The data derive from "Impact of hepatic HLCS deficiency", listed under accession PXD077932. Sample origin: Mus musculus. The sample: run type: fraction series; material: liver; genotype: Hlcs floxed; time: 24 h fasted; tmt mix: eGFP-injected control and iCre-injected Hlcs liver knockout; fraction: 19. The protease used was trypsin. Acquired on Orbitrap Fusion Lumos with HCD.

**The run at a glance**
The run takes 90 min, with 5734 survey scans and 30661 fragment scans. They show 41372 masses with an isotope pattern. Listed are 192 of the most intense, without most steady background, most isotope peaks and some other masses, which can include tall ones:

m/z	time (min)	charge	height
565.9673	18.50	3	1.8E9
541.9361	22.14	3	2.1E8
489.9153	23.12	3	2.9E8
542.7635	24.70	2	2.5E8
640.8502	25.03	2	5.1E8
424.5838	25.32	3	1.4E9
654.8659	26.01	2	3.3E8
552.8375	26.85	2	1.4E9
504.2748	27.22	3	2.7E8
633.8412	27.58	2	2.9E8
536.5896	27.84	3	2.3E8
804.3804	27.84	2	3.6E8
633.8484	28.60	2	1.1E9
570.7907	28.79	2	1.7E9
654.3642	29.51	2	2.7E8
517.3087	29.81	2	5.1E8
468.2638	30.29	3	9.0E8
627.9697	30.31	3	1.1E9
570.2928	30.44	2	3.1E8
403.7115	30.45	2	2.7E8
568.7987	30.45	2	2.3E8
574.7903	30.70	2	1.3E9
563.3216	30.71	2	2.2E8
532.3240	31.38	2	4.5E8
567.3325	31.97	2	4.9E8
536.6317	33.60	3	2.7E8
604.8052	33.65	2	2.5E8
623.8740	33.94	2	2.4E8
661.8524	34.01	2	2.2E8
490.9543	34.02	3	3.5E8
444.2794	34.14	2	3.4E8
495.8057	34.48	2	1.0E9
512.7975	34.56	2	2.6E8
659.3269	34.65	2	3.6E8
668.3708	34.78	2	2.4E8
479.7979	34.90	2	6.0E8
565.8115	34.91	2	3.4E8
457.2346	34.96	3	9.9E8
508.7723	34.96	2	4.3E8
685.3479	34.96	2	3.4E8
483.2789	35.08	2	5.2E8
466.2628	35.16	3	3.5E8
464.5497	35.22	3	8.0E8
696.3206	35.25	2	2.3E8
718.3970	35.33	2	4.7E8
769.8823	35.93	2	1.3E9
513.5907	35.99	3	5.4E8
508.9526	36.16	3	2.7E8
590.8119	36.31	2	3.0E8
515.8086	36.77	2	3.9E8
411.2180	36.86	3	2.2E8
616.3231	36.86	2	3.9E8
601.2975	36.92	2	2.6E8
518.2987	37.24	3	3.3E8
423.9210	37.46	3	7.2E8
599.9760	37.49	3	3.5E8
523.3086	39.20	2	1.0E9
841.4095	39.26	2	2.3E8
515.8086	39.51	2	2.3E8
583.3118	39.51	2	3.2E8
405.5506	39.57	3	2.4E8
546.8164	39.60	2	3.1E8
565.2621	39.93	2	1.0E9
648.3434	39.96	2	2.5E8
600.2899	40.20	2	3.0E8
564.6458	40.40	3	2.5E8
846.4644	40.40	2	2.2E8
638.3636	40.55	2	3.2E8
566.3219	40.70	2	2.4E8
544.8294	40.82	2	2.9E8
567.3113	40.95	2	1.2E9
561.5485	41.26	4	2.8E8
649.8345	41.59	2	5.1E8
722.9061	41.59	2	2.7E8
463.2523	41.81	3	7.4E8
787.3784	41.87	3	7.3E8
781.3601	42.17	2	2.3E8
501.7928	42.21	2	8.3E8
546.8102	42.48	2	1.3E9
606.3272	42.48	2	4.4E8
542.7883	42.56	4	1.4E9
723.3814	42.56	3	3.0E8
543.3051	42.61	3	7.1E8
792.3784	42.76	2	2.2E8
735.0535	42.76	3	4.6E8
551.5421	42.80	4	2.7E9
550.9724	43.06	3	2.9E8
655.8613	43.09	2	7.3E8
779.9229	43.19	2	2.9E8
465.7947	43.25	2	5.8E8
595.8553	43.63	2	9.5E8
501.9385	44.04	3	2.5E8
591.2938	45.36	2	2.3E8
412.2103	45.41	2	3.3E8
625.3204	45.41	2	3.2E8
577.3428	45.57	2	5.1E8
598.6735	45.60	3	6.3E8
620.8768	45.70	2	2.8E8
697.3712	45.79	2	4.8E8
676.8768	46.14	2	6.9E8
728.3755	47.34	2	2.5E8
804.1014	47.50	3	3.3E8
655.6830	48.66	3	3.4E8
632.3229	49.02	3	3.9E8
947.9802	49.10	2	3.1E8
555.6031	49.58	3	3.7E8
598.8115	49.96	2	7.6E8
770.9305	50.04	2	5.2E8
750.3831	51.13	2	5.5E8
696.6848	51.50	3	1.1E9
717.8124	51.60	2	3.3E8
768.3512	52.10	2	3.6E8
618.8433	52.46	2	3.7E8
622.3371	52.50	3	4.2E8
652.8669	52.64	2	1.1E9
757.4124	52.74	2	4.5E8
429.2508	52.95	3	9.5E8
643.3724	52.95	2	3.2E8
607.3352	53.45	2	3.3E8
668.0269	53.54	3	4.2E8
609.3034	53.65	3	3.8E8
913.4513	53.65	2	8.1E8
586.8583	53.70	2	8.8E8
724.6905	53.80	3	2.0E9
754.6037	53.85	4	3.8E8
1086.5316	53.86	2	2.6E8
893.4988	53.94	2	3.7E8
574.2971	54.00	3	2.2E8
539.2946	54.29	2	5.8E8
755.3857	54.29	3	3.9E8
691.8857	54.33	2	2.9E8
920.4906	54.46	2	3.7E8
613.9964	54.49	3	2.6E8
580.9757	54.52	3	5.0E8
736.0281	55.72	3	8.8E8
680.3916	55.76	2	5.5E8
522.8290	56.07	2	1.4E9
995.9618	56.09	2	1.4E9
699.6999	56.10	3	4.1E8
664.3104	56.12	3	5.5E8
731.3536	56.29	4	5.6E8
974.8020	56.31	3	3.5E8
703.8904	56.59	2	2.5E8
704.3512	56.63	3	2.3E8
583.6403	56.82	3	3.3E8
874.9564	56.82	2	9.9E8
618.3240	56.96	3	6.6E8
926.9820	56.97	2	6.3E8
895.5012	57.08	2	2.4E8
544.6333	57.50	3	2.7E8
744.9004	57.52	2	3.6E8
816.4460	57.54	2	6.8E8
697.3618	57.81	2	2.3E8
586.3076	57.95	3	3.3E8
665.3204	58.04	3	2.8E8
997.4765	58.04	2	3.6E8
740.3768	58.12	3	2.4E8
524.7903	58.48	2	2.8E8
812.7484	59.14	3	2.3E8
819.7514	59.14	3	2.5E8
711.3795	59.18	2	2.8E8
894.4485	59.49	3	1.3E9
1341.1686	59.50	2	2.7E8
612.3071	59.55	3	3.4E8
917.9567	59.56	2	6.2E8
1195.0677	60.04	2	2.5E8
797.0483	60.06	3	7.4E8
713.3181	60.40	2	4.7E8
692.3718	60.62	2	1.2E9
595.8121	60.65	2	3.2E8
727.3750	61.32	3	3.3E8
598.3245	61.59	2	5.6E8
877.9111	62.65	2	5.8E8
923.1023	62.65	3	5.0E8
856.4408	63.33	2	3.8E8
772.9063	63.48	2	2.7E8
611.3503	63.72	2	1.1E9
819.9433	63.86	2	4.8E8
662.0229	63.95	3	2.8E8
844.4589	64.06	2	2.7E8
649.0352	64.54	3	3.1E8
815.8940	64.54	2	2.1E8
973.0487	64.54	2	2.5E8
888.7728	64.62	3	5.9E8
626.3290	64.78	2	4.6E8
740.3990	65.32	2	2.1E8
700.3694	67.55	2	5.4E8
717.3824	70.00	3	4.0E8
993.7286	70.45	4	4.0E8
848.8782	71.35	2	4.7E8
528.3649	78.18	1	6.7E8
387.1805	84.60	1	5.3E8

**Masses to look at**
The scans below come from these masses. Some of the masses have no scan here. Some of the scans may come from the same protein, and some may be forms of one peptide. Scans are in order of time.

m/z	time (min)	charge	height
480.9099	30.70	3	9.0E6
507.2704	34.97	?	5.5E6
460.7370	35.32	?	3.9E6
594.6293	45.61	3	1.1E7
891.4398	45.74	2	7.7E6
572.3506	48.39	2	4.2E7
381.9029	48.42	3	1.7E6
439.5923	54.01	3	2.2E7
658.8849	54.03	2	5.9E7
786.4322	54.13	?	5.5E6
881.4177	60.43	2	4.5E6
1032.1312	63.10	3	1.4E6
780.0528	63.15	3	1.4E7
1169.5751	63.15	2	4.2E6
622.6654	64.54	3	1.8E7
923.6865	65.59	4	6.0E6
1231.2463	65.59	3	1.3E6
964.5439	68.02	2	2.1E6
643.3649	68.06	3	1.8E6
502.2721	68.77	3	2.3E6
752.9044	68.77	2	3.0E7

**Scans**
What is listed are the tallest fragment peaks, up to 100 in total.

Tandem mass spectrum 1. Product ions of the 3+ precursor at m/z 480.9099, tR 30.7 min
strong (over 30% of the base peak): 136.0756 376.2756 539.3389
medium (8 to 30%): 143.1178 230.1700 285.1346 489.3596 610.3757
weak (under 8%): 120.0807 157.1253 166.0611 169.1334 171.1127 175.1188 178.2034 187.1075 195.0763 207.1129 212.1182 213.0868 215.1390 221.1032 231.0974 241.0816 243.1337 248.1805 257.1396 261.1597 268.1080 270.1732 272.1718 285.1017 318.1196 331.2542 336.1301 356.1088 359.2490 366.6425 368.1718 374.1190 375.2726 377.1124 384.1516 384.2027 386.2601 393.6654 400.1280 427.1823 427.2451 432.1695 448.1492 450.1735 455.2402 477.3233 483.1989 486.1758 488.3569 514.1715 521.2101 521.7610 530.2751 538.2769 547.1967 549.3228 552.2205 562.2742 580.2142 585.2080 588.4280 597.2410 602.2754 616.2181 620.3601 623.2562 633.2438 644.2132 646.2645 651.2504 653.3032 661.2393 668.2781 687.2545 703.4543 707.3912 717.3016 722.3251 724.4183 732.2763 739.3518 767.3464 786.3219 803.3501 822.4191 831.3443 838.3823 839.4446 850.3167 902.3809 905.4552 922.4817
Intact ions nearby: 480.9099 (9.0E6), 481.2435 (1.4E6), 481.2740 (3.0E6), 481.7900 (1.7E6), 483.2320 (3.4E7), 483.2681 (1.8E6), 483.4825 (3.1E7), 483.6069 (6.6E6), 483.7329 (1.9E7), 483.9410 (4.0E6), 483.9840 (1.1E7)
Peak identities: 120.0807 [Imm-F]; 136.0756 [Imm-Y]; 143.1178 [a2]; 171.1127 [b2]; 230.1700 [tag ion]; 257.1396 [FH-CO internal]; 270.1732 [y2++]; 285.1017 [HM(+15.99) internal]; 285.1346 [FH internal]; 359.2490 [y1-NH3]; 376.2756 [y1]; 377.1124 [M(+15.99)DN internal]; 384.2027 [VFH internal]; 400.1280 [HM(+15.99)D internal]; 427.2451 [a4]; 432.1695 [FHM(+15.99) internal]; 448.1492 [M(+15.99)DNA internal]; 455.2402 [b4]; 514.1715 [HM(+15.99)DN internal]; 530.2751 [y7-CH4SO++]; 538.2769 [b5-CH4SO]; 539.3389 [y2]; 547.1967 [FHM(+15.99)D internal]; 562.2742 [y7++]; 602.2754 [b5]; 610.3757 [y3]; 653.3032 [b6-CH4SO]; 707.3912 [y4-NH3]; 717.3016 [b6]; 724.4183 [y4]; 767.3464 [b7-CH4SO]; 803.3501 [a7]; 822.4191 [y5-NH3]; 831.3443 [b7]; 838.3823 [b8-CH4SO]; 839.4446 [y5]; 902.3809 [b8]; 922.4817 [y6-CH4SO]
Interpretation: AVFHM(+15.99)DNAYK(+229.16)
ID confidence: near certain

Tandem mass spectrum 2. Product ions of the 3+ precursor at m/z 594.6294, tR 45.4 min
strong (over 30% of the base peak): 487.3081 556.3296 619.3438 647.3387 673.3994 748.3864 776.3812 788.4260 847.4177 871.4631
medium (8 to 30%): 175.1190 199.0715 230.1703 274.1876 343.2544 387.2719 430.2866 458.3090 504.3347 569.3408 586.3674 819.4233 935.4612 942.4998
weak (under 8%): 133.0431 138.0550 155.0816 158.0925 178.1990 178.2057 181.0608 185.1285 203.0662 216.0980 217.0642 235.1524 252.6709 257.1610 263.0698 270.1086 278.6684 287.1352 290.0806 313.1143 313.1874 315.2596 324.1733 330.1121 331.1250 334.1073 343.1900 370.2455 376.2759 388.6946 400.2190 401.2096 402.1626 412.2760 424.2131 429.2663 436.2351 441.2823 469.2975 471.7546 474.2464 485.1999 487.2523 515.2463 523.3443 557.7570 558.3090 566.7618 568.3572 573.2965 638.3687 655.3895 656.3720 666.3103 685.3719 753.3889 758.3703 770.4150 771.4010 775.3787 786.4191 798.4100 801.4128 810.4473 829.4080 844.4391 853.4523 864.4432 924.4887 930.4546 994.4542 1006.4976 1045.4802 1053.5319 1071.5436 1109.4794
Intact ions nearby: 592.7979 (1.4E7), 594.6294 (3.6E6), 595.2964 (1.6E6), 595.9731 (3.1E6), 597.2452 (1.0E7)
Peak identities: 133.0431 [Imm-C(cam)]; 158.0925 [y1-NH3]; 175.1190 [y1]; 185.1285 [AL internal]; 203.0662 [DS internal]; 216.0980 [SQ internal]; 230.1703 [tag ion]; 257.1610 [y2-NH3]; 263.0698 [M(+15.99)D internal]; 274.1876 [y2]; 287.1352 [SQA internal]; 290.0806 [C(+57.02)E internal]; 313.1143 [DSQ-H2O internal]; 313.1874 [QAL internal]; 315.2596 [a1]; 331.1250 [DSQ internal]; 334.1073 [AM(+15.99)D internal]; 343.2544 [b1]; 370.2455 [y3-NH3]; 387.2719 [y3]; 400.2190 [SQAL internal]; 402.1626 [DSQA internal]; 412.2760 [b2-H2O]; 430.2866 [b2]; 441.2823 [y4-NH3]; 458.3090 [y4]; 469.2975 [b3-H2O]; 487.3081 [b3]; 569.3408 [y5-NH3]; 573.2965 [precursor-CH4SO+++]; 586.3674 [y5]; 619.3438 [a4]; 647.3387 [b4]; 655.3895 [y6-H2O]; 656.3720 [y6-NH3]; 673.3994 [y6]; 748.3864 [a5]; 758.3703 [b5-H2O]; 770.4150 [y7-H2O]; 771.4010 [y7-NH3]; 776.3812 [b5]; 788.4260 [y7]; 819.4233 [a6]; 829.4080 [b6-H2O]; 847.4177 [b6]; 871.4631 [y8-CH4SO]; 930.4546 [b7-CH4SO]; 935.4612 [y8]; 942.4998 [y9-CH4SO]; 994.4542 [b7]; 1006.4976 [y9]; 1045.4802 [b8-CH4SO]; 1071.5436 [y10-CH4SO]; 1109.4794 [b8]
Interpretation: (+229.16)-LSGC(+57.02)EAM(+15.99)DSQALVR
ID confidence: near certain

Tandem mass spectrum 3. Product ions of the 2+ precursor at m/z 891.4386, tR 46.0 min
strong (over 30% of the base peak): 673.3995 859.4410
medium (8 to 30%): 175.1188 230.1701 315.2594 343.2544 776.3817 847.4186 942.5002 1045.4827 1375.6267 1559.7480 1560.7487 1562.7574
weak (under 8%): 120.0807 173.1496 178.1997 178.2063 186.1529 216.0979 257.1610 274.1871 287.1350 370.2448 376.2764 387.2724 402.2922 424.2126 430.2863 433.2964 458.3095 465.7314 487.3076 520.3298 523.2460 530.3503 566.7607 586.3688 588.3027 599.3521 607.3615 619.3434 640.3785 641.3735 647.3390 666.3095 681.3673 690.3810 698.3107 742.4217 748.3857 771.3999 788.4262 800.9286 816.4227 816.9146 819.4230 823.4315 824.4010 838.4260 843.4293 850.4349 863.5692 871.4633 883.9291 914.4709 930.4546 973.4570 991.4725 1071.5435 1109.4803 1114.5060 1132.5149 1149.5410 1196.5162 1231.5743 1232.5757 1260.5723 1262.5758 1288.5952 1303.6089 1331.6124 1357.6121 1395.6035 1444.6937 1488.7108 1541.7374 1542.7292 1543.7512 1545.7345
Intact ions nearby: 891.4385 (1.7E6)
Same neutral mass as scan 2, at another charge. Recurring here: scan 2's b8, y1, y2, y3, y4, y5, y6 and y7.
Peak identities: 175.1188 [y1]; 230.1701 [tag ion]; 257.1610 [y2-NH3]; 274.1871 [y2]; 287.1350 [SQA internal]; 315.2594 [a1]; 343.2544 [b1]; 370.2448 [y3-NH3]; 387.2724 [y3]; 402.2922 [a2]; 430.2863 [b2]; 458.3095 [y4]; 487.3076 [b3]; 586.3688 [y5]; 619.3434 [a4]; 647.3390 [b4]; 673.3995 [y6]; 748.3857 [a5]; 771.3999 [y7-NH3]; 776.3817 [b5]; 788.4262 [y7]; 819.4230 [a6]; 847.4186 [b6]; 859.4410 [precursor-CH4SO++]; 871.4633 [y8-CH4SO]; 930.4546 [b7-CH4SO]; 942.5002 [y9-CH4SO]; 1045.4827 [b8-CH4SO]; 1071.5435 [y10-CH4SO]; 1109.4803 [b8]; 1132.5149 [b9-CH4SO]; 1196.5162 [b9]; 1231.5743 [y11-CH4SO]; 1232.5757 [y11-CH4SO isotope]; 1260.5723 [b10-CH4SO]; 1288.5952 [y12-CH4SO]; 1331.6124 [b11-CH4SO]; 1375.6267 [y13-CH4SO]; 1395.6035 [b11]; 1444.6937 [b12-CH4SO]
Interpretation: (+229.16)-LSGC(+57.02)EAM(+15.99)DSQALVR
ID confidence: near certain

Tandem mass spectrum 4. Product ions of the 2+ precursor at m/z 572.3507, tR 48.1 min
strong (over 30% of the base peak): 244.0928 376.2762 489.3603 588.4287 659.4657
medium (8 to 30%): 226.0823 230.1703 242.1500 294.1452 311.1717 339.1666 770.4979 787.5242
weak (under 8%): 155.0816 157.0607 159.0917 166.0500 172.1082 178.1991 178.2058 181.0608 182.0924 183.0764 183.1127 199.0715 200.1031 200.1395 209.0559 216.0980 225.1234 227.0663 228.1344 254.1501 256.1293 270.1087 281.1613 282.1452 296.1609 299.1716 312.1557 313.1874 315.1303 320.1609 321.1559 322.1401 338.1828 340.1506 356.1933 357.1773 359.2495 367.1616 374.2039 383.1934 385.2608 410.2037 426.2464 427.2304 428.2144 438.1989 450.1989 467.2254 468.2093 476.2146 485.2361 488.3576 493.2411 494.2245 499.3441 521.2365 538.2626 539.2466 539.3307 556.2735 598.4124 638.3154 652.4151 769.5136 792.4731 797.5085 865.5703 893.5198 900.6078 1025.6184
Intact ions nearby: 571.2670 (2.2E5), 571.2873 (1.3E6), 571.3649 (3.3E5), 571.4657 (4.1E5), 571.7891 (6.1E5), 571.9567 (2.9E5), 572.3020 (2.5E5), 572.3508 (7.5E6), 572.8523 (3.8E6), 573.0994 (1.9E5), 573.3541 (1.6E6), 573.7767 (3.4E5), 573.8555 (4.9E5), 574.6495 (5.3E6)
Peak identities: 172.1082 [QA-CO internal]; 200.1031 [QA internal]; 200.1395 [NL-CO internal]; 216.0980 [a2]; 226.0823 [b2-H2O]; 227.0663 [b2-NH3]; 228.1344 [NL internal]; 230.1703 [tag ion]; 242.1500 [LQ internal]; 244.0928 [b2]; 299.1716 [QAV internal]; 313.1874 [LQA internal]; 339.1666 [b3-H2O]; 340.1506 [b3-NH3]; 356.1933 [NLQ internal]; 357.1773 [b3]; 359.2495 [y1-NH3]; 376.2762 [y1]; 427.2304 [NLQA internal]; 467.2254 [b4-H2O]; 468.2093 [b4-NH3]; 485.2361 [b4]; 489.3603 [y2]; 538.2626 [b5-H2O]; 539.2466 [b5-NH3]; 556.2735 [b5]; 588.4287 [y3]; 638.3154 [b6-NH3]; 659.4657 [y4]; 770.4979 [y5-NH3]; 787.5242 [y5]; 900.6078 [y6]
Interpretation: ENLQAVLK(+229.16)
ID confidence: near certain

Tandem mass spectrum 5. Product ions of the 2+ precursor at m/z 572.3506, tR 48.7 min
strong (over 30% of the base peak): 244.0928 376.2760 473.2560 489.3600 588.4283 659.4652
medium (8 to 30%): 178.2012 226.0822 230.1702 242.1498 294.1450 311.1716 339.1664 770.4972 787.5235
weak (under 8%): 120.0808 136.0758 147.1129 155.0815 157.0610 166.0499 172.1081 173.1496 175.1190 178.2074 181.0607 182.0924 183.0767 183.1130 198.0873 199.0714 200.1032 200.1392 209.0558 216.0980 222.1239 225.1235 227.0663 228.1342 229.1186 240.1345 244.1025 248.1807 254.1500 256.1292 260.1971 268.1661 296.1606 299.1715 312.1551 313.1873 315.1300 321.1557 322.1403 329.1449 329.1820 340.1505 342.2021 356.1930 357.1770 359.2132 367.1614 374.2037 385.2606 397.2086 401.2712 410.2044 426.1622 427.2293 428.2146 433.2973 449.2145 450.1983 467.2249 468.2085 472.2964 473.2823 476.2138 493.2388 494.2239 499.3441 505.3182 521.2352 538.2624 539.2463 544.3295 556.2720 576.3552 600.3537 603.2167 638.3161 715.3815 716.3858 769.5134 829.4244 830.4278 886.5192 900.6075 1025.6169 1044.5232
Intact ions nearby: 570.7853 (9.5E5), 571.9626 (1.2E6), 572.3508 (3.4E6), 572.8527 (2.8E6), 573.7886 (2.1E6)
Same precursor as scan 4. The peaks in common include that scan's b3, b5, y1, y2, y3, y4, y5 and y6.
Peak identities: 172.1081 [QA-CO internal]; 200.1032 [QA internal]; 200.1392 [NL-CO internal]; 216.0980 [a2]; 226.0822 [b2-H2O]; 227.0663 [b2-NH3]; 228.1342 [NL internal]; 230.1702 [tag ion]; 242.1498 [LQ internal]; 244.0928 [b2]; 299.1715 [QAV internal]; 313.1873 [LQA internal]; 329.1820 [a3]; 339.1664 [b3-H2O]; 340.1505 [b3-NH3]; 356.1930 [NLQ internal]; 357.1770 [b3]; 376.2760 [y1]; 427.2293 [NLQA internal]; 467.2249 [b4-H2O]; 468.2085 [b4-NH3]; 489.3600 [y2]; 538.2624 [b5-H2O]; 539.2463 [b5-NH3]; 556.2720 [b5]; 588.4283 [y3]; 638.3161 [b6-NH3]; 659.4652 [y4]; 770.4972 [y5-NH3]; 787.5235 [y5]; 900.6075 [y6]
Interpretation: ENLQAVLK(+229.16)
ID confidence: near certain

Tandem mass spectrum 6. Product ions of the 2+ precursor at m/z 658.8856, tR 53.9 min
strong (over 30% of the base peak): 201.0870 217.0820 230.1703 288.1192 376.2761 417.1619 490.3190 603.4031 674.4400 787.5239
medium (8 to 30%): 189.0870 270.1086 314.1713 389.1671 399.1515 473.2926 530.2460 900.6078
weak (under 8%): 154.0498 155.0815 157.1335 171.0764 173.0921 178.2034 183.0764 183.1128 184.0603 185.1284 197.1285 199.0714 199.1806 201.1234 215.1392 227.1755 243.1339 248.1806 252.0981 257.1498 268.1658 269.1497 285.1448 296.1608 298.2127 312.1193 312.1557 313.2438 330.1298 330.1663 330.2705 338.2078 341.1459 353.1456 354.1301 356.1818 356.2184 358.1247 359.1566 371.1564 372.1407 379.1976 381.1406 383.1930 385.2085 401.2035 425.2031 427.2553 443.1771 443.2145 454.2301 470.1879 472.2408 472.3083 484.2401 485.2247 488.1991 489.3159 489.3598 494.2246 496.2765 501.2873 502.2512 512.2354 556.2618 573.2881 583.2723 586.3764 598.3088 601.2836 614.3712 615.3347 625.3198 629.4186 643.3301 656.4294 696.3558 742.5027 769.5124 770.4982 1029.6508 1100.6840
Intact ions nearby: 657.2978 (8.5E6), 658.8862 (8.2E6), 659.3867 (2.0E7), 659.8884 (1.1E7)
Peak identities: 157.1335 [LA-CO internal]; 173.0921 [EA-CO internal]; 183.0764 [EA-H2O internal]; 185.1284 [LA internal]; 189.0870 [a2]; 199.0714 [b2-H2O]; 199.1806 [IL-CO internal]; 201.0870 [EA internal]; 215.1392 [EI-CO internal]; 217.0820 [b2]; 227.1755 [IL internal]; 230.1703 [tag ion]; 243.1339 [EI internal]; 270.1086 [b3-H2O]; 288.1192 [b3]; 296.1608 [AEI-H2O internal]; 298.2127 [ILA internal]; 312.1193 [EAE-H2O internal]; 314.1713 [AEI internal]; 330.1298 [EAE internal]; 338.2078 [EIL-H2O internal]; 356.2184 [EIL internal]; 376.2761 [y1]; 389.1671 [a4]; 399.1515 [b4-H2O]; 417.1619 [b4]; 427.2553 [AEIL internal]; 443.2145 [EAEI internal]; 472.3083 [y2-H2O]; 473.2926 [y2-NH3]; 490.3190 [y2]; 502.2512 [a5]; 512.2354 [b5-H2O]; 530.2460 [b5]; 586.3764 [y3-NH3]; 603.4031 [y3]; 615.3347 [a6]; 625.3198 [b6-H2O]; 643.3301 [b6]; 656.4294 [y4-H2O]; 674.4400 [y4]; 696.3558 [b7-H2O]; 770.4982 [y5-NH3]; 787.5239 [y5]; 900.6078 [y6]; 1029.6508 [y7]; 1100.6840 [y8]
Interpretation: SEAEILAINK(+229.16)
ID confidence: near certain

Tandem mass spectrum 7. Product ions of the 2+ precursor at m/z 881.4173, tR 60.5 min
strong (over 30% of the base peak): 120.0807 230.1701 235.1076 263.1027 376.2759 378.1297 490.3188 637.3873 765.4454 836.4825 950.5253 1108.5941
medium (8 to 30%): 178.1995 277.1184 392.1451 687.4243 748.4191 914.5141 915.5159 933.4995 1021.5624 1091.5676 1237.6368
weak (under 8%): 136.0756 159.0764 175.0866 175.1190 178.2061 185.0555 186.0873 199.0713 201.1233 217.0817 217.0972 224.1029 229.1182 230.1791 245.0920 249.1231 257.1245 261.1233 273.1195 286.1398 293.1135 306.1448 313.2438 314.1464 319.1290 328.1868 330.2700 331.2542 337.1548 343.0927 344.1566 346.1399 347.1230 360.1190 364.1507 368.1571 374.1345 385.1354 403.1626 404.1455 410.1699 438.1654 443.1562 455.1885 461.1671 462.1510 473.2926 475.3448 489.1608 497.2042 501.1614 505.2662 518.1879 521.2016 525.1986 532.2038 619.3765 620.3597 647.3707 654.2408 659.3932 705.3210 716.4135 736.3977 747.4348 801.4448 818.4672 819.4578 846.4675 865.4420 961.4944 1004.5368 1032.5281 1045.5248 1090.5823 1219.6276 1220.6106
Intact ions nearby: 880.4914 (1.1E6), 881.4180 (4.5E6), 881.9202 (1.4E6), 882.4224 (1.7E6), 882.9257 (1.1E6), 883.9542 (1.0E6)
Peak identities: 120.0807 [Imm-F]; 159.0764 [SA internal]; 186.0873 [AN internal]; 199.0713 [ES-H2O internal]; 217.0817 [ES internal]; 230.1701 [tag ion]; 235.1076 [a2]; 245.0920 [b2-H2O]; 249.1231 [FE-CO internal]; 257.1245 [ANA internal]; 263.1027 [b2]; 273.1195 [SAN internal]; 277.1184 [FE internal]; 314.1464 [NAQ internal]; 344.1566 [SANA internal]; 346.1399 [FES-H2O internal]; 360.1190 [b3-H2O]; 364.1507 [FES internal]; 374.1345 [DFE-H2O internal]; 376.2759 [y1]; 378.1297 [b3]; 392.1451 [DFE internal]; 410.1699 [FDF internal]; 473.2926 [y2-NH3]; 490.3188 [y2]; 497.2042 [a4]; 525.1986 [b4]; 619.3765 [y3-H2O]; 620.3597 [y3-NH3]; 637.3873 [y3]; 654.2408 [b5]; 747.4348 [y4-H2O]; 748.4191 [y4-NH3]; 765.4454 [y4]; 819.4578 [y5-NH3]; 836.4825 [y5]; 933.4995 [y6-NH3]; 950.5253 [y6]; 1004.5368 [y7-NH3]; 1021.5624 [y7]; 1090.5823 [y8-H2O]; 1091.5676 [y8-NH3]; 1108.5941 [y8]; 1219.6276 [y9-H2O]; 1220.6106 [y9-NH3]; 1237.6368 [y9]
Interpretation: DFDFESANAQFNK(+229.16)
ID confidence: near certain

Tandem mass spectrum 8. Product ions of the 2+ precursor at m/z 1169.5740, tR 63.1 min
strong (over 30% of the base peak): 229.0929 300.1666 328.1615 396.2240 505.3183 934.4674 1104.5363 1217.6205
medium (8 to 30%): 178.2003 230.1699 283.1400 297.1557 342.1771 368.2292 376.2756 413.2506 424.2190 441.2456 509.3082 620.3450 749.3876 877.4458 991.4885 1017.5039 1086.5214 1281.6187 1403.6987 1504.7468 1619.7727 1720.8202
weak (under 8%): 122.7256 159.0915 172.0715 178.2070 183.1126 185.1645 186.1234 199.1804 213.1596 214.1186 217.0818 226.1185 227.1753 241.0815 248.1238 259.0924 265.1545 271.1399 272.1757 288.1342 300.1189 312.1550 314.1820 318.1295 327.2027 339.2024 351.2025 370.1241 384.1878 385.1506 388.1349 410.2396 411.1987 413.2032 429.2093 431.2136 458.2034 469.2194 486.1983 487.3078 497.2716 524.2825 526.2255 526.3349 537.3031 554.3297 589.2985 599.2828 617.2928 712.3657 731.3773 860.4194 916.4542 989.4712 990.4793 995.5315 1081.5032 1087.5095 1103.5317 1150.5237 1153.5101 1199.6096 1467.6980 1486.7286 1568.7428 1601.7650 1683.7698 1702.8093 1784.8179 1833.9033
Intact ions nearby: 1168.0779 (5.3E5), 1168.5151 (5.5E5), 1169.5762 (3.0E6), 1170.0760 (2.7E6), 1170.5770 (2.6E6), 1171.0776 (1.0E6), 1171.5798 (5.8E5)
Peak identities: 159.0915 [Imm-W]; 229.0929 [b3]; 230.1699 [tag ion]; 271.1399 [GNV internal]; 300.1189 [TDT-H2O internal]; 300.1666 [a4]; 318.1295 [TDT internal]; 327.2027 [NVL internal]; 328.1615 [b4]; 376.2756 [y1]; 413.2506 [a5]; 424.2190 [b5-NH3]; 431.2136 [ITDT internal]; 441.2456 [b5]; 487.3078 [y2-H2O]; 505.3183 [y2]; 526.3349 [a6]; 537.3031 [b6-NH3]; 554.3297 [b6]; 620.3450 [y3]; 731.3773 [y4-H2O]; 749.3876 [y4]; 860.4194 [y5-NH3]; 877.4458 [y5]; 916.4542 [y6-H2O]; 934.4674 [y6]; 1017.5039 [y7-CH4SO]; 1081.5032 [y7]; 1104.5363 [y8-CH4SO]; 1150.5237 [y8-H2O]; 1217.6205 [y9-CH4SO]; 1281.6187 [y9]; 1403.6987 [y10-CH4SO]; 1467.6980 [y10]; 1504.7468 [y11-CH4SO]; 1568.7428 [y11]; 1619.7727 [y12-CH4SO]; 1683.7698 [y12]; 1720.8202 [y13-CH4SO]; 1784.8179 [y13]; 1833.9033 [y14-CH4SO]
Interpretation: GGNVLITDTWISM(+15.99)GQEDEK(+229.16)
ID confidence: near certain

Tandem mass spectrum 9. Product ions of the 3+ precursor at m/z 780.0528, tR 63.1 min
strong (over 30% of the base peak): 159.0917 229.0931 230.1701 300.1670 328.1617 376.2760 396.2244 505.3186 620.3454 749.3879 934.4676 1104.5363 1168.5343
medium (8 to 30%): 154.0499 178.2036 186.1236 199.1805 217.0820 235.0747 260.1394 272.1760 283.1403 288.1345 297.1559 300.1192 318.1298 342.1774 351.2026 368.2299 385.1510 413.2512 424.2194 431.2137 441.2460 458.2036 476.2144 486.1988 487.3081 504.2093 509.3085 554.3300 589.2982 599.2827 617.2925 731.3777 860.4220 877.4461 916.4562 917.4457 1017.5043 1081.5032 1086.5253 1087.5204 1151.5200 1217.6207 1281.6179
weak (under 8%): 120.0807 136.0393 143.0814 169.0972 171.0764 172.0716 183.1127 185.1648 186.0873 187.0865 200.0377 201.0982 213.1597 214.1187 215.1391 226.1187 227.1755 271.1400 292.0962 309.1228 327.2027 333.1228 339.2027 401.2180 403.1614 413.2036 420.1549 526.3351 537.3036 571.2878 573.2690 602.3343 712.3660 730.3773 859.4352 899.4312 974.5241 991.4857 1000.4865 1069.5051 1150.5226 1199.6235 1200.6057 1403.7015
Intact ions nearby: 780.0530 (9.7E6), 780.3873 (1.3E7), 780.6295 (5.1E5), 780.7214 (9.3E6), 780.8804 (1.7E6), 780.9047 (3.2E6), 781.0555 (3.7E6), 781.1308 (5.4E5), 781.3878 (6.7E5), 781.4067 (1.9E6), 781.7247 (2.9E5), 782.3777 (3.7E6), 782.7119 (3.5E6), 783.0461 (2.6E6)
The same neutral mass as scan 8, in a different charge state and at about the same time. The peaks in common include scan 8's y1, y2, y3, y4, y5, y6, y7 and y9.
Peak identities: 159.0917 [Imm-W]; 172.0716 [GN internal]; 185.1648 [VL-CO internal]; 186.0873 [GQ internal]; 186.1236 [NV-CO internal]; 199.1805 [LI-CO internal]; 201.0982 [a3]; 213.1597 [VL internal]; 214.1187 [NV internal]; 215.1391 [IT internal]; 217.0820 [TD internal]; 227.1755 [LI internal]; 229.0931 [b3]; 230.1701 [tag ion]; 235.0747 [SM(+15.99) internal]; 260.1394 [TW-CO internal]; 271.1400 [GNV internal]; 288.1345 [TW internal]; 292.0962 [SM(+15.99)G internal]; 300.1192 [TDT-H2O internal]; 300.1670 [a4]; 318.1298 [TDT internal]; 327.2027 [NVL internal]; 328.1617 [b4]; 333.1228 [M(+15.99)GQ internal]; 376.2760 [y1]; 385.1510 [DTW-H2O internal]; 401.2180 [TWI internal]; 403.1614 [DTW internal]; 413.2512 [a5]; 420.1549 [SM(+15.99)GQ internal]; 424.2194 [b5-NH3]; 431.2137 [ITDT internal]; 441.2460 [b5]; 487.3081 [y2-H2O]; 504.2093 [TDTW internal]; 505.3186 [y2]; 526.3351 [a6]; 537.3036 [b6-NH3]; 554.3300 [b6]; 602.3343 [y3-H2O]; 620.3454 [y3]; 731.3777 [y4-H2O]; 749.3879 [y4]; 859.4352 [y5-H2O]; 860.4220 [y5-NH3]; 877.4461 [y5]; 916.4562 [y6-H2O]; 917.4457 [y6-NH3]; 934.4676 [y6]; 1017.5043 [y7-CH4SO]; 1081.5032 [y7]; 1104.5363 [y8-CH4SO]; 1150.5226 [y8-H2O]; 1168.5343 [y8]; 1217.6207 [y9-CH4SO]; 1281.6179 [y9]; 1403.7015 [y10-CH4SO]
Interpretation: GGNVLITDTWISM(+15.99)GQEDEK(+229.16)
ID confidence: near certain

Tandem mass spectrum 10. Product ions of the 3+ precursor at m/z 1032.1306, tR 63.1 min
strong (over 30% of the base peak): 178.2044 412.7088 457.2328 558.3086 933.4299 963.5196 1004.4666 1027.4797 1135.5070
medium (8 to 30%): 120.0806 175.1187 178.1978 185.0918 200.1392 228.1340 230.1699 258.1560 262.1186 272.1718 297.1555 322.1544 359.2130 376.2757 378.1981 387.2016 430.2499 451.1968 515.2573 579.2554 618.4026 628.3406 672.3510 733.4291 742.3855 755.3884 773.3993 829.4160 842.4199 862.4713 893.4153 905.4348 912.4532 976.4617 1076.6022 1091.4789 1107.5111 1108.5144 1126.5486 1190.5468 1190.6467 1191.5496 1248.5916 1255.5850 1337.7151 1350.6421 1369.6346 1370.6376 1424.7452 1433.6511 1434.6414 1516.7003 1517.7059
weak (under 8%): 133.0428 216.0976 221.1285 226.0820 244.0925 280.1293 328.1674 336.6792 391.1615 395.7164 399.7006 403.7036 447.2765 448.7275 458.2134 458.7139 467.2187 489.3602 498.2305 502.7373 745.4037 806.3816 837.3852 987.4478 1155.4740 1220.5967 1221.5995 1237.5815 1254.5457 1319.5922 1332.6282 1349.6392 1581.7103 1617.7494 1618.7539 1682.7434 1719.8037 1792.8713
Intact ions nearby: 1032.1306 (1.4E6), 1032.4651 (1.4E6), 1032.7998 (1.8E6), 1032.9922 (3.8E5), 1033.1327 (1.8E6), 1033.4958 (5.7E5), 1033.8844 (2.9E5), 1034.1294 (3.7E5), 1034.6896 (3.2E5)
Peak identities: 120.0806 [Imm-F]; 133.0428 [Imm-C(cam)]; 175.1187 [y1]; 230.1699 [tag ion]; 258.1560 [y2-CH4SO]; 322.1544 [y2]; 359.2130 [b1]; 387.2016 [y3-CH4SO]; 391.1615 [FNE internal]; 430.2499 [b2]; 451.1968 [y3]; 515.2573 [y4-CH4SO]; 558.3086 [b3]; 579.2554 [y4]; 628.3406 [y5-CH4SO]; 672.3510 [b4]; 742.3855 [y6-CH4SO]; 745.4037 [a5]; 755.3884 [b5-H2O]; 773.3993 [b5]; 806.3816 [y6]; 829.4160 [y7-CH4SO]; 893.4153 [y7]; 905.4348 [a6]; 933.4299 [b6]; 987.4478 [b7-NH3]; 1004.4666 [b7]; 1091.4789 [y9-CH4SO]; 1107.5111 [a8]; 1108.5144 [a8 isotope]; 1135.5070 [b8]; 1155.4740 [y9]; 1190.5468 [y10-CH4SO]; 1191.5496 [y10-CH4SO isotope]; 1220.5967 [a9]; 1221.5995 [a9 isotope]; 1248.5916 [b9]; 1254.5457 [y10]; 1319.5922 [y11-CH4SO]; 1349.6392 [b10]; 1350.6421 [b10 isotope]; 1433.6511 [b11-NH3]
Interpretation: (+229.16)-EAQNTC(+57.02)AMLTTFNEVDM(+15.99)SNIQEM(+15.99)R
ID confidence: near certain

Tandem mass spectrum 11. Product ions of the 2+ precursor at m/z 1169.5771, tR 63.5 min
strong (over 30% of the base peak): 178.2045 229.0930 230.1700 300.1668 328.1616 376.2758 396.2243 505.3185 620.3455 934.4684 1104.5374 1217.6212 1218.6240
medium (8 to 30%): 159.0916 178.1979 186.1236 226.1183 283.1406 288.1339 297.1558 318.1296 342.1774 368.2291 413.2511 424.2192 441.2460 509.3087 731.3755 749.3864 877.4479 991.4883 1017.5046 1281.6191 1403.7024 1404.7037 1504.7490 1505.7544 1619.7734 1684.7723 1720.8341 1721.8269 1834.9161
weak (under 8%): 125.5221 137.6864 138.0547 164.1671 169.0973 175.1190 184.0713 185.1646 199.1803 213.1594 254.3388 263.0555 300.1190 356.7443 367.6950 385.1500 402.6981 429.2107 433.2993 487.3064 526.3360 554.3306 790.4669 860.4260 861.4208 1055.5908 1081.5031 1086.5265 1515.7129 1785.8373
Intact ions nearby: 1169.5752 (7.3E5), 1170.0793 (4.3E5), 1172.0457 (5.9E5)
The same neutral mass as scan 9, in a different charge state and at about the same time. Recurring here: scan 9's y1, y2, y3, y4, y5, y6, y7 and y9.
Peak identities: 159.0916 [Imm-W]; 229.0930 [b3]; 230.1700 [tag ion]; 300.1190 [TDT-H2O internal]; 300.1668 [a4]; 318.1296 [TDT internal]; 328.1616 [b4]; 376.2758 [y1]; 413.2511 [a5]; 424.2192 [b5-NH3]; 441.2460 [b5]; 487.3064 [y2-H2O]; 505.3185 [y2]; 526.3360 [a6]; 554.3306 [b6]; 620.3455 [y3]; 731.3755 [y4-H2O]; 749.3864 [y4]; 860.4260 [y5-NH3]; 877.4479 [y5]; 934.4684 [y6]; 1017.5046 [y7-CH4SO]; 1081.5031 [y7]; 1104.5374 [y8-CH4SO]; 1217.6212 [y9-CH4SO]; 1218.6240 [y9-CH4SO isotope]; 1281.6191 [y9]; 1403.7024 [y10-CH4SO]; 1404.7037 [y10-CH4SO isotope]; 1504.7490 [y11-CH4SO]; 1505.7544 [y11-CH4SO isotope]; 1619.7734 [y12-CH4SO]; 1720.8341 [y13-CH4SO]; 1721.8269 [y13-CH4SO isotope]
Interpretation: GGNVLITDTWISM(+15.99)GQEDEK(+229.16)
ID confidence: near certain

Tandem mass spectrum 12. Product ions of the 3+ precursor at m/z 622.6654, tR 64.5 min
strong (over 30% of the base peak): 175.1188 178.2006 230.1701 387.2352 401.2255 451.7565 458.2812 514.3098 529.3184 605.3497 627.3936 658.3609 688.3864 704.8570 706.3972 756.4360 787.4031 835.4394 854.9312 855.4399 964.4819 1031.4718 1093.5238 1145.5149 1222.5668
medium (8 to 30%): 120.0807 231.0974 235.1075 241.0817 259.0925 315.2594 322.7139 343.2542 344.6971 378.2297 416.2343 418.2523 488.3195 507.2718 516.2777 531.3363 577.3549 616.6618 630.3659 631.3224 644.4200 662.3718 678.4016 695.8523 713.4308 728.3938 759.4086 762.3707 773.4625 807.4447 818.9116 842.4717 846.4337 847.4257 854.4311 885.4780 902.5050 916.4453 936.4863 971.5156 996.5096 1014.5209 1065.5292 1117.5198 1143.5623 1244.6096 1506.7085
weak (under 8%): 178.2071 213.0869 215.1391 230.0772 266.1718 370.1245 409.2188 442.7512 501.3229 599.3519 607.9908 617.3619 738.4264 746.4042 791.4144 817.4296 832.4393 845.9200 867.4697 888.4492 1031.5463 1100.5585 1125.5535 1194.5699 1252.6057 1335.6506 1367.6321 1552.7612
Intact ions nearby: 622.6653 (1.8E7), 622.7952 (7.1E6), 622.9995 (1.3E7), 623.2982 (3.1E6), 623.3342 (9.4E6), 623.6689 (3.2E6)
Peak identities: 120.0807 [Imm-F]; 175.1188 [y1]; 213.0869 [TE-H2O internal]; 230.1701 [tag ion]; 231.0974 [TE internal]; 241.0817 [EE-H2O internal]; 259.0925 [EE internal]; 266.1718 [y4++]; 315.2594 [a1]; 322.7139 [y5++]; 343.2542 [b1]; 378.2297 [y6-H2O++]; 387.2352 [y6++]; 401.2255 [y3-NH3]; 418.2523 [y3]; 442.7512 [y7-H2O++]; 451.7565 [y7++]; 458.2812 [b2]; 507.2718 [y8-H2O++]; 514.3098 [y4-NH3]; 516.2777 [y8++]; 531.3363 [y4]; 577.3549 [a3]; 605.3497 [b3]; 616.6618 [precursor-H2O+++]; 627.3936 [y5-NH3]; 631.3224 [y10++]; 644.4200 [y5]; 678.4016 [a4]; 688.3864 [b4-H2O]; 695.8523 [y11-H2O++]; 704.8570 [y11++]; 706.3972 [b4]; 756.4360 [y6-NH3]; 762.3707 [y12++]; 773.4625 [y6]; 807.4447 [a5]; 817.4296 [b5-H2O]; 835.4394 [b5]; 846.4337 [b12++]; 885.4780 [y7-NH3]; 902.5050 [y7]; 936.4863 [a6]; 964.4819 [b6]; 1014.5209 [y8-NH3]; 1031.5463 [y8]; 1065.5292 [a7]; 1093.5238 [b7]; 1143.5623 [y9-NH3]; 1194.5699 [a8]; 1222.5668 [b8]; 1244.6096 [y10-NH3]; 1335.6506 [b9]; 1506.7085 [y12-NH3]
Interpretation: (+229.16)-LDFTEEEELLSRR
ID confidence: near certain

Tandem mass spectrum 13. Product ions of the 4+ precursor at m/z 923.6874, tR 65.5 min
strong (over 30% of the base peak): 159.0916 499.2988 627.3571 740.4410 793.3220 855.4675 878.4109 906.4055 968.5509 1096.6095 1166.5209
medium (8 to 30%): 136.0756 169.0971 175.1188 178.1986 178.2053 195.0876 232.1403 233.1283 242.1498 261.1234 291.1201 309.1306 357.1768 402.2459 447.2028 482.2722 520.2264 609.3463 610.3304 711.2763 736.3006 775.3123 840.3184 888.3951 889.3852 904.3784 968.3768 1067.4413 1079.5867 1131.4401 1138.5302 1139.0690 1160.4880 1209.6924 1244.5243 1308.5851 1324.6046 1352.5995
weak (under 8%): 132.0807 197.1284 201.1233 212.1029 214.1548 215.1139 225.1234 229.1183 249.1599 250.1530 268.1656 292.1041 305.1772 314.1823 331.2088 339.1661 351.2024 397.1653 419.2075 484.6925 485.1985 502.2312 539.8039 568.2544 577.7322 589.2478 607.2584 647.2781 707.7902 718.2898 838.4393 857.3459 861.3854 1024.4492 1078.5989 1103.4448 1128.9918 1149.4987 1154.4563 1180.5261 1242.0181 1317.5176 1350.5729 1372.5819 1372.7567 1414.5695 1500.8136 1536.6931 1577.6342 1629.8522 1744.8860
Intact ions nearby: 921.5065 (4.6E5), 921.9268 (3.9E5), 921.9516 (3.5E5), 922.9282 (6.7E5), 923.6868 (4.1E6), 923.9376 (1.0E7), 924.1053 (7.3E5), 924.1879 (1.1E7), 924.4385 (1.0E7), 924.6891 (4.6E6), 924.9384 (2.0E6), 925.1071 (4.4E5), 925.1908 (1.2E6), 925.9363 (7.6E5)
Peak identities: 136.0756 [Imm-Y]; 159.0916 [Imm-W]; 169.0971 [PA internal]; 175.1188 [y1]; 195.0876 [b2]; 197.1284 [PV internal]; 201.1233 [LD-CO internal]; 212.1029 [NP internal]; 214.1548 [LQ-CO internal]; 215.1139 [y2-NH3]; 229.1183 [LD internal]; 232.1403 [y2]; 233.1283 [PY-CO internal]; 242.1498 [LQ internal]; 250.1530 [y5++]; 261.1234 [PY internal]; 268.1656 [GLP internal]; 291.1201 [b3-H2O]; 292.1041 [b3-NH3]; 309.1306 [b3]; 314.1823 [y6++]; 331.2088 [y3]; 357.1768 [QLD internal]; 397.1653 [b8++]; 402.2459 [y4]; 447.2028 [PYW internal]; 482.2722 [y5-NH3]; 485.1985 [PNSEG internal]; 499.2988 [y5]; 502.2312 [b10++]; 520.2264 [b5]; 539.8039 [y10-H2O++]; 589.2478 [b6-H2O]; 607.2584 [b6]; 610.3304 [y6-NH3]; 627.3571 [y6]; 711.2763 [PVM(+15.99)DHD internal]; 718.2898 [b7-H2O]; 736.3006 [b7]; 740.4410 [y7]; 775.3123 [b8-H2O]; 793.3220 [b8]; 838.4393 [y8-NH3]; 855.4675 [y8]; 878.4109 [a9]; 888.3951 [b9-H2O]; 889.3852 [b9-NH3]; 906.4055 [b9]; 968.5509 [y9]; 1078.5989 [y10-H2O]; 1079.5867 [y10-NH3]; 1096.6095 [y10]; 1138.5302 [a11]; 1149.4987 [b11-NH3]; 1160.4880 [b20++]; 1166.5209 [b11]; 1209.6924 [y11]; 1242.0181 [b21++]; 1324.6046 [a12]; 1352.5995 [b12]; 1372.7567 [y12]; 1500.8136 [y13]; 1629.8522 [y14]; 1744.8860 [y15]
Interpretation: HGNPNSEGLPYWPVM(+15.99)DHDEQYLQLDIQPAVGR
ID confidence: very likely

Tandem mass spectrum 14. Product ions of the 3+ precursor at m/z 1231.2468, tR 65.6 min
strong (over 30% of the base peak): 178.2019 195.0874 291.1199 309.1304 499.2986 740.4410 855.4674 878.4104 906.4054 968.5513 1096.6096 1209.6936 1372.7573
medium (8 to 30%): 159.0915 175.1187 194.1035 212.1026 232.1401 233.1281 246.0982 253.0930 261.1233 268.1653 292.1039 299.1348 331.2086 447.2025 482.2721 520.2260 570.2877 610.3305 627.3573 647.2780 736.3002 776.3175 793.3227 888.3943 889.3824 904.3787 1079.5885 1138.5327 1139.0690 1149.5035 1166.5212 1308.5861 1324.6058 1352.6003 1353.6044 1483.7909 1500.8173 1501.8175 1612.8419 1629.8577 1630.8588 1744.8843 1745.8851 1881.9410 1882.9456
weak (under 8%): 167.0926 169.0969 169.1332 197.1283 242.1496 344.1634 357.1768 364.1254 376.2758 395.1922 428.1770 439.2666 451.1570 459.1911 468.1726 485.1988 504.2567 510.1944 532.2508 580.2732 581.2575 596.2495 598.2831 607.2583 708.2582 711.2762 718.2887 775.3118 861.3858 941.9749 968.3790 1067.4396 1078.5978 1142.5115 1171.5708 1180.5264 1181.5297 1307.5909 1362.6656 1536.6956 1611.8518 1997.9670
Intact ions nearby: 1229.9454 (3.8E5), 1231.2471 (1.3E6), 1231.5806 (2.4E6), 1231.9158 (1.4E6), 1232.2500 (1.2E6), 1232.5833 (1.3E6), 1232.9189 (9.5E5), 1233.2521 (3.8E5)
The same neutral mass as scan 13, at another charge and at about the same time. The peaks in common include scan 13's y8, y9, y10, y11, y12, y13, y14 and y15.
Peak identities: 159.0915 [Imm-W]; 167.0926 [a2]; 169.0969 [PA internal]; 169.1332 [PV-CO internal]; 175.1187 [y1]; 195.0874 [b2]; 197.1283 [PV internal]; 212.1026 [NP internal]; 232.1401 [y2]; 233.1281 [PY-CO internal]; 242.1496 [LQ internal]; 253.0930 [DH internal]; 261.1233 [PY internal]; 268.1653 [GLP internal]; 291.1199 [b3-H2O]; 292.1039 [b3-NH3]; 299.1348 [PNS internal]; 309.1304 [b3]; 331.2086 [y3]; 344.1634 [PVM(+15.99) internal]; 357.1768 [QLD internal]; 428.1770 [PNSE internal]; 447.2025 [PYW internal]; 459.1911 [PVM(+15.99)D internal]; 482.2721 [y5-NH3]; 485.1988 [PNSEG internal]; 499.2986 [y5]; 510.1944 [HDEQ internal]; 520.2260 [b5]; 596.2495 [PVM(+15.99)DH internal]; 598.2831 [PNSEGL internal]; 607.2583 [b6]; 610.3305 [y6-NH3]; 627.3573 [y6]; 711.2762 [PVM(+15.99)DHD internal]; 718.2887 [b7-H2O]; 736.3002 [b7]; 740.4410 [y7]; 775.3118 [b8-H2O]; 793.3227 [b8]; 855.4674 [y8]; 878.4104 [a9]; 888.3943 [b9-H2O]; 889.3824 [b9-NH3]; 906.4054 [b9]; 968.5513 [y9]; 1078.5978 [y10-H2O]; 1079.5885 [y10-NH3]; 1096.6096 [y10]; 1138.5327 [a11]; 1149.5035 [b11-NH3]; 1166.5212 [b11]; 1209.6936 [y11]; 1324.6058 [a12]; 1352.6003 [b12]; 1353.6044 [b12 isotope]; 1372.7573 [y12]; 1483.7909 [y13-NH3]; 1500.8173 [y13]; 1501.8175 [y13 isotope]; 1611.8518 [y14-H2O]; 1612.8419 [y14-NH3]; 1629.8577 [y14]; 1630.8588 [y14 isotope]; 1744.8843 [y15]; 1745.8851 [y15 isotope]; 1881.9410 [y16]; 1882.9456 [y16 isotope]
Interpretation: HGNPNSEGLPYWPVM(+15.99)DHDEQYLQLDIQPAVGR
ID confidence: very likely

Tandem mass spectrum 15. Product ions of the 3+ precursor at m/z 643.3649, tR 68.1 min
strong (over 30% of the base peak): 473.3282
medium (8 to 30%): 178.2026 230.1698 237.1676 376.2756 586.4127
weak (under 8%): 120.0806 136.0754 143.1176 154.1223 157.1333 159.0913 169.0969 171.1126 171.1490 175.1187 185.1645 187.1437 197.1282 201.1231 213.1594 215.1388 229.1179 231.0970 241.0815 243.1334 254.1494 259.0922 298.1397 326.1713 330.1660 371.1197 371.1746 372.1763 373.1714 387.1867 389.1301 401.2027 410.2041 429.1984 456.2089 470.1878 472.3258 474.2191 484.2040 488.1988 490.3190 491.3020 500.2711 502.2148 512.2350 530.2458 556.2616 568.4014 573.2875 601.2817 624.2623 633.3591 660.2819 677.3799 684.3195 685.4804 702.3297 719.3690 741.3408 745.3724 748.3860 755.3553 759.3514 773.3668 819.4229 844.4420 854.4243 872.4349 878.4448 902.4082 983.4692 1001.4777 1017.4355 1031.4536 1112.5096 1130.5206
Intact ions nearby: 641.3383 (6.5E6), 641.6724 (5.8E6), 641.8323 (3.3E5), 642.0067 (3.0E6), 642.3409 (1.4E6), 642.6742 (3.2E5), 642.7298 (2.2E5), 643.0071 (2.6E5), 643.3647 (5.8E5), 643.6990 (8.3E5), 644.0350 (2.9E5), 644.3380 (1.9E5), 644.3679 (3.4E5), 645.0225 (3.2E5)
Peak identities: 143.1176 [GI-CO internal]; 171.1126 [GI internal]; 185.1645 [IV-CO internal]; 187.1437 [IT-CO internal]; 197.1282 [IT-H2O internal]; 201.1231 [a2]; 213.1594 [IV internal]; 215.1388 [IT internal]; 229.1179 [b2]; 230.1698 [tag ion]; 231.0970 [EE-CO internal]; 237.1676 [y2++]; 241.0815 [EE-H2O internal]; 243.1334 [IE internal]; 259.0922 [EE internal]; 330.1660 [DIT internal]; 372.1763 [IEE internal]; 373.1714 [b4]; 376.2756 [y1]; 387.1867 [DITG internal]; 389.1301 [EGSD internal]; 401.2027 [TGIE internal]; 429.1984 [GIEE internal]; 470.1878 [b5-H2O]; 473.3282 [y2]; 488.1988 [b5]; 568.4014 [y3-H2O]; 573.2875 [a6]; 586.4127 [y3]; 601.2817 [b6]; 684.3195 [b7-H2O]; 685.4804 [y4]; 702.3297 [b7]; 741.3408 [b8-H2O]; 759.3514 [b8]; 844.4420 [a9]; 854.4243 [b9-H2O]; 872.4349 [b9]; 983.4692 [b10-H2O]; 1001.4777 [b10]; 1112.5096 [b11-H2O]; 1130.5206 [b11]
Interpretation: VEGSDITGIEEIVIPK(+229.16)
ID confidence: near certain

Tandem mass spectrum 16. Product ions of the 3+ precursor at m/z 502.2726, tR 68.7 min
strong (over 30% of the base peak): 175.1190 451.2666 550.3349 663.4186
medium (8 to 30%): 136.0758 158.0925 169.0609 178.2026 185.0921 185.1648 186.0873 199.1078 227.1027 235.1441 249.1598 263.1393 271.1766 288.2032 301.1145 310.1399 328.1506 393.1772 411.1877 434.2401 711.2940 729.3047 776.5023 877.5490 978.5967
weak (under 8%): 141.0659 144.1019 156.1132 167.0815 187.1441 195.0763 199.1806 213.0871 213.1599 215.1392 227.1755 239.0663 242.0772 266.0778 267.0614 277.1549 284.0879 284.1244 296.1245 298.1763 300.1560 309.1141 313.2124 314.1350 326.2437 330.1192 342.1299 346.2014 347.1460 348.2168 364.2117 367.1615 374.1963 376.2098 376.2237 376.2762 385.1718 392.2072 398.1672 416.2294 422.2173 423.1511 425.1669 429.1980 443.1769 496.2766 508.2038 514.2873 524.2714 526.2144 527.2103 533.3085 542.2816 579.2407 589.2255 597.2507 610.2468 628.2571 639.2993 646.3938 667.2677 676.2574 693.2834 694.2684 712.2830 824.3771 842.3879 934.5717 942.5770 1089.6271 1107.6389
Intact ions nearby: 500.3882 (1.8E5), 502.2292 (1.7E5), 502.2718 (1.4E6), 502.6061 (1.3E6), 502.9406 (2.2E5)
Peak identities: 136.0758 [Imm-Y]; 158.0925 [a2]; 169.0609 [b2-NH3]; 175.1190 [y1]; 185.0921 [DP-CO internal]; 185.1648 [LV-CO internal]; 186.0873 [b2]; 187.1441 [TL-CO internal]; 199.1078 [PE-CO internal]; 199.1806 [LL-CO internal]; 213.0871 [DP internal]; 213.1599 [LV internal]; 215.1392 [TL internal]; 227.1027 [PE internal]; 227.1755 [LL internal]; 235.1441 [VY-CO internal]; 249.1598 [YL-CO internal]; 263.1393 [VY internal]; 271.1766 [y2-NH3]; 277.1549 [YL internal]; 284.0879 [b3-NH3]; 284.1244 [ADP internal]; 288.2032 [y2]; 301.1145 [b3]; 310.1399 [PET-H2O internal]; 326.2437 [LLV internal]; 328.1506 [PET internal]; 342.1299 [DPE internal]; 376.2237 [LVY internal]; 398.1672 [b4]; 429.1980 [PETT internal]; 434.2401 [y3-NH3]; 443.1769 [DPET internal]; 451.2666 [y3]; 527.2103 [b5]; 533.3085 [y4-NH3]; 542.2816 [PETTL internal]; 550.3349 [y4]; 610.2468 [b6-H2O]; 628.2571 [b6]; 646.3938 [y5-NH3]; 663.4186 [y5]; 711.2940 [b7-H2O]; 712.2830 [b7-NH3]; 729.3047 [b7]; 776.5023 [y6]; 824.3771 [b8-H2O]; 842.3879 [b8]; 877.5490 [y7]; 978.5967 [y8]; 1089.6271 [y9-H2O]; 1107.6389 [y9]
Interpretation: NADPETTLLVYLR
ID confidence: near certain

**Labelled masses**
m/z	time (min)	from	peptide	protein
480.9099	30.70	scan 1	AVFHM(+15.99)DNAYK(+229.16)	Xdh
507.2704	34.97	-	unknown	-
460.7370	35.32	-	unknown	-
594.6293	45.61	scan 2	(+229.16)-LSGC(+57.02)EAM(+15.99)DSQALVR	Ces2c
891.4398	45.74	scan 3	(+229.16)-LSGC(+57.02)EAM(+15.99)DSQALVR	Ces2c
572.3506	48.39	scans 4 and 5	ENLQAVLK(+229.16)	Ces2c
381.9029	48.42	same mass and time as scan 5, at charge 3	ENLQAVLK(+229.16)	Ces2c
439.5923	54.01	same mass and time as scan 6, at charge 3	SEAEILAINK(+229.16)	Ces2c
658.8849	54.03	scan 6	SEAEILAINK(+229.16)	Ces2c
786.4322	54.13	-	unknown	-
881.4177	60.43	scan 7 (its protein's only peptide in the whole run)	DFDFESANAQFNK(+229.16)	Lsm14a (rests on one peptide)
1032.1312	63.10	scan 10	(+229.16)-EAQNTC(+57.02)AMLTTFNEVDM(+15.99)SNIQEM(+15.99)R	Dlst
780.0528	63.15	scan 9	GGNVLITDTWISM(+15.99)GQEDEK(+229.16)	Otc
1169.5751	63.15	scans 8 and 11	GGNVLITDTWISM(+15.99)GQEDEK(+229.16)	Otc
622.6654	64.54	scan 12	(+229.16)-LDFTEEEELLSRR	Ces2c
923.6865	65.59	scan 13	HGNPNSEGLPYWPVM(+15.99)DHDEQYLQLDIQPAVGR	Ces2c
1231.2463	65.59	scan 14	HGNPNSEGLPYWPVM(+15.99)DHDEQYLQLDIQPAVGR	Ces2c
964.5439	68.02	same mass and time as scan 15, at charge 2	VEGSDITGIEEIVIPK(+229.16)	Ptcd3
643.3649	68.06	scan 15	VEGSDITGIEEIVIPK(+229.16)	Ptcd3
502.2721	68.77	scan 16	NADPETTLLVYLR	Xdh
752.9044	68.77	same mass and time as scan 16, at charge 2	NADPETTLLVYLR	Xdh

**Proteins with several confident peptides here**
- Scans 1 and 16: 2 peptides of Xanthine dehydrogenase/oxidase (Xdh, Q00519). These scans cover residues 22-34 and 884-893 of its 1335 residues.
- Scans 2, 3, 4, 5, 6, 12, 13 and 14: 5 peptides of Acylcarnitine hydrolase (Ces2c, Q91WG0). These scans cover residues 279-292, 298-307, 368-375, 476-488 and 499-530 of its 561 residues.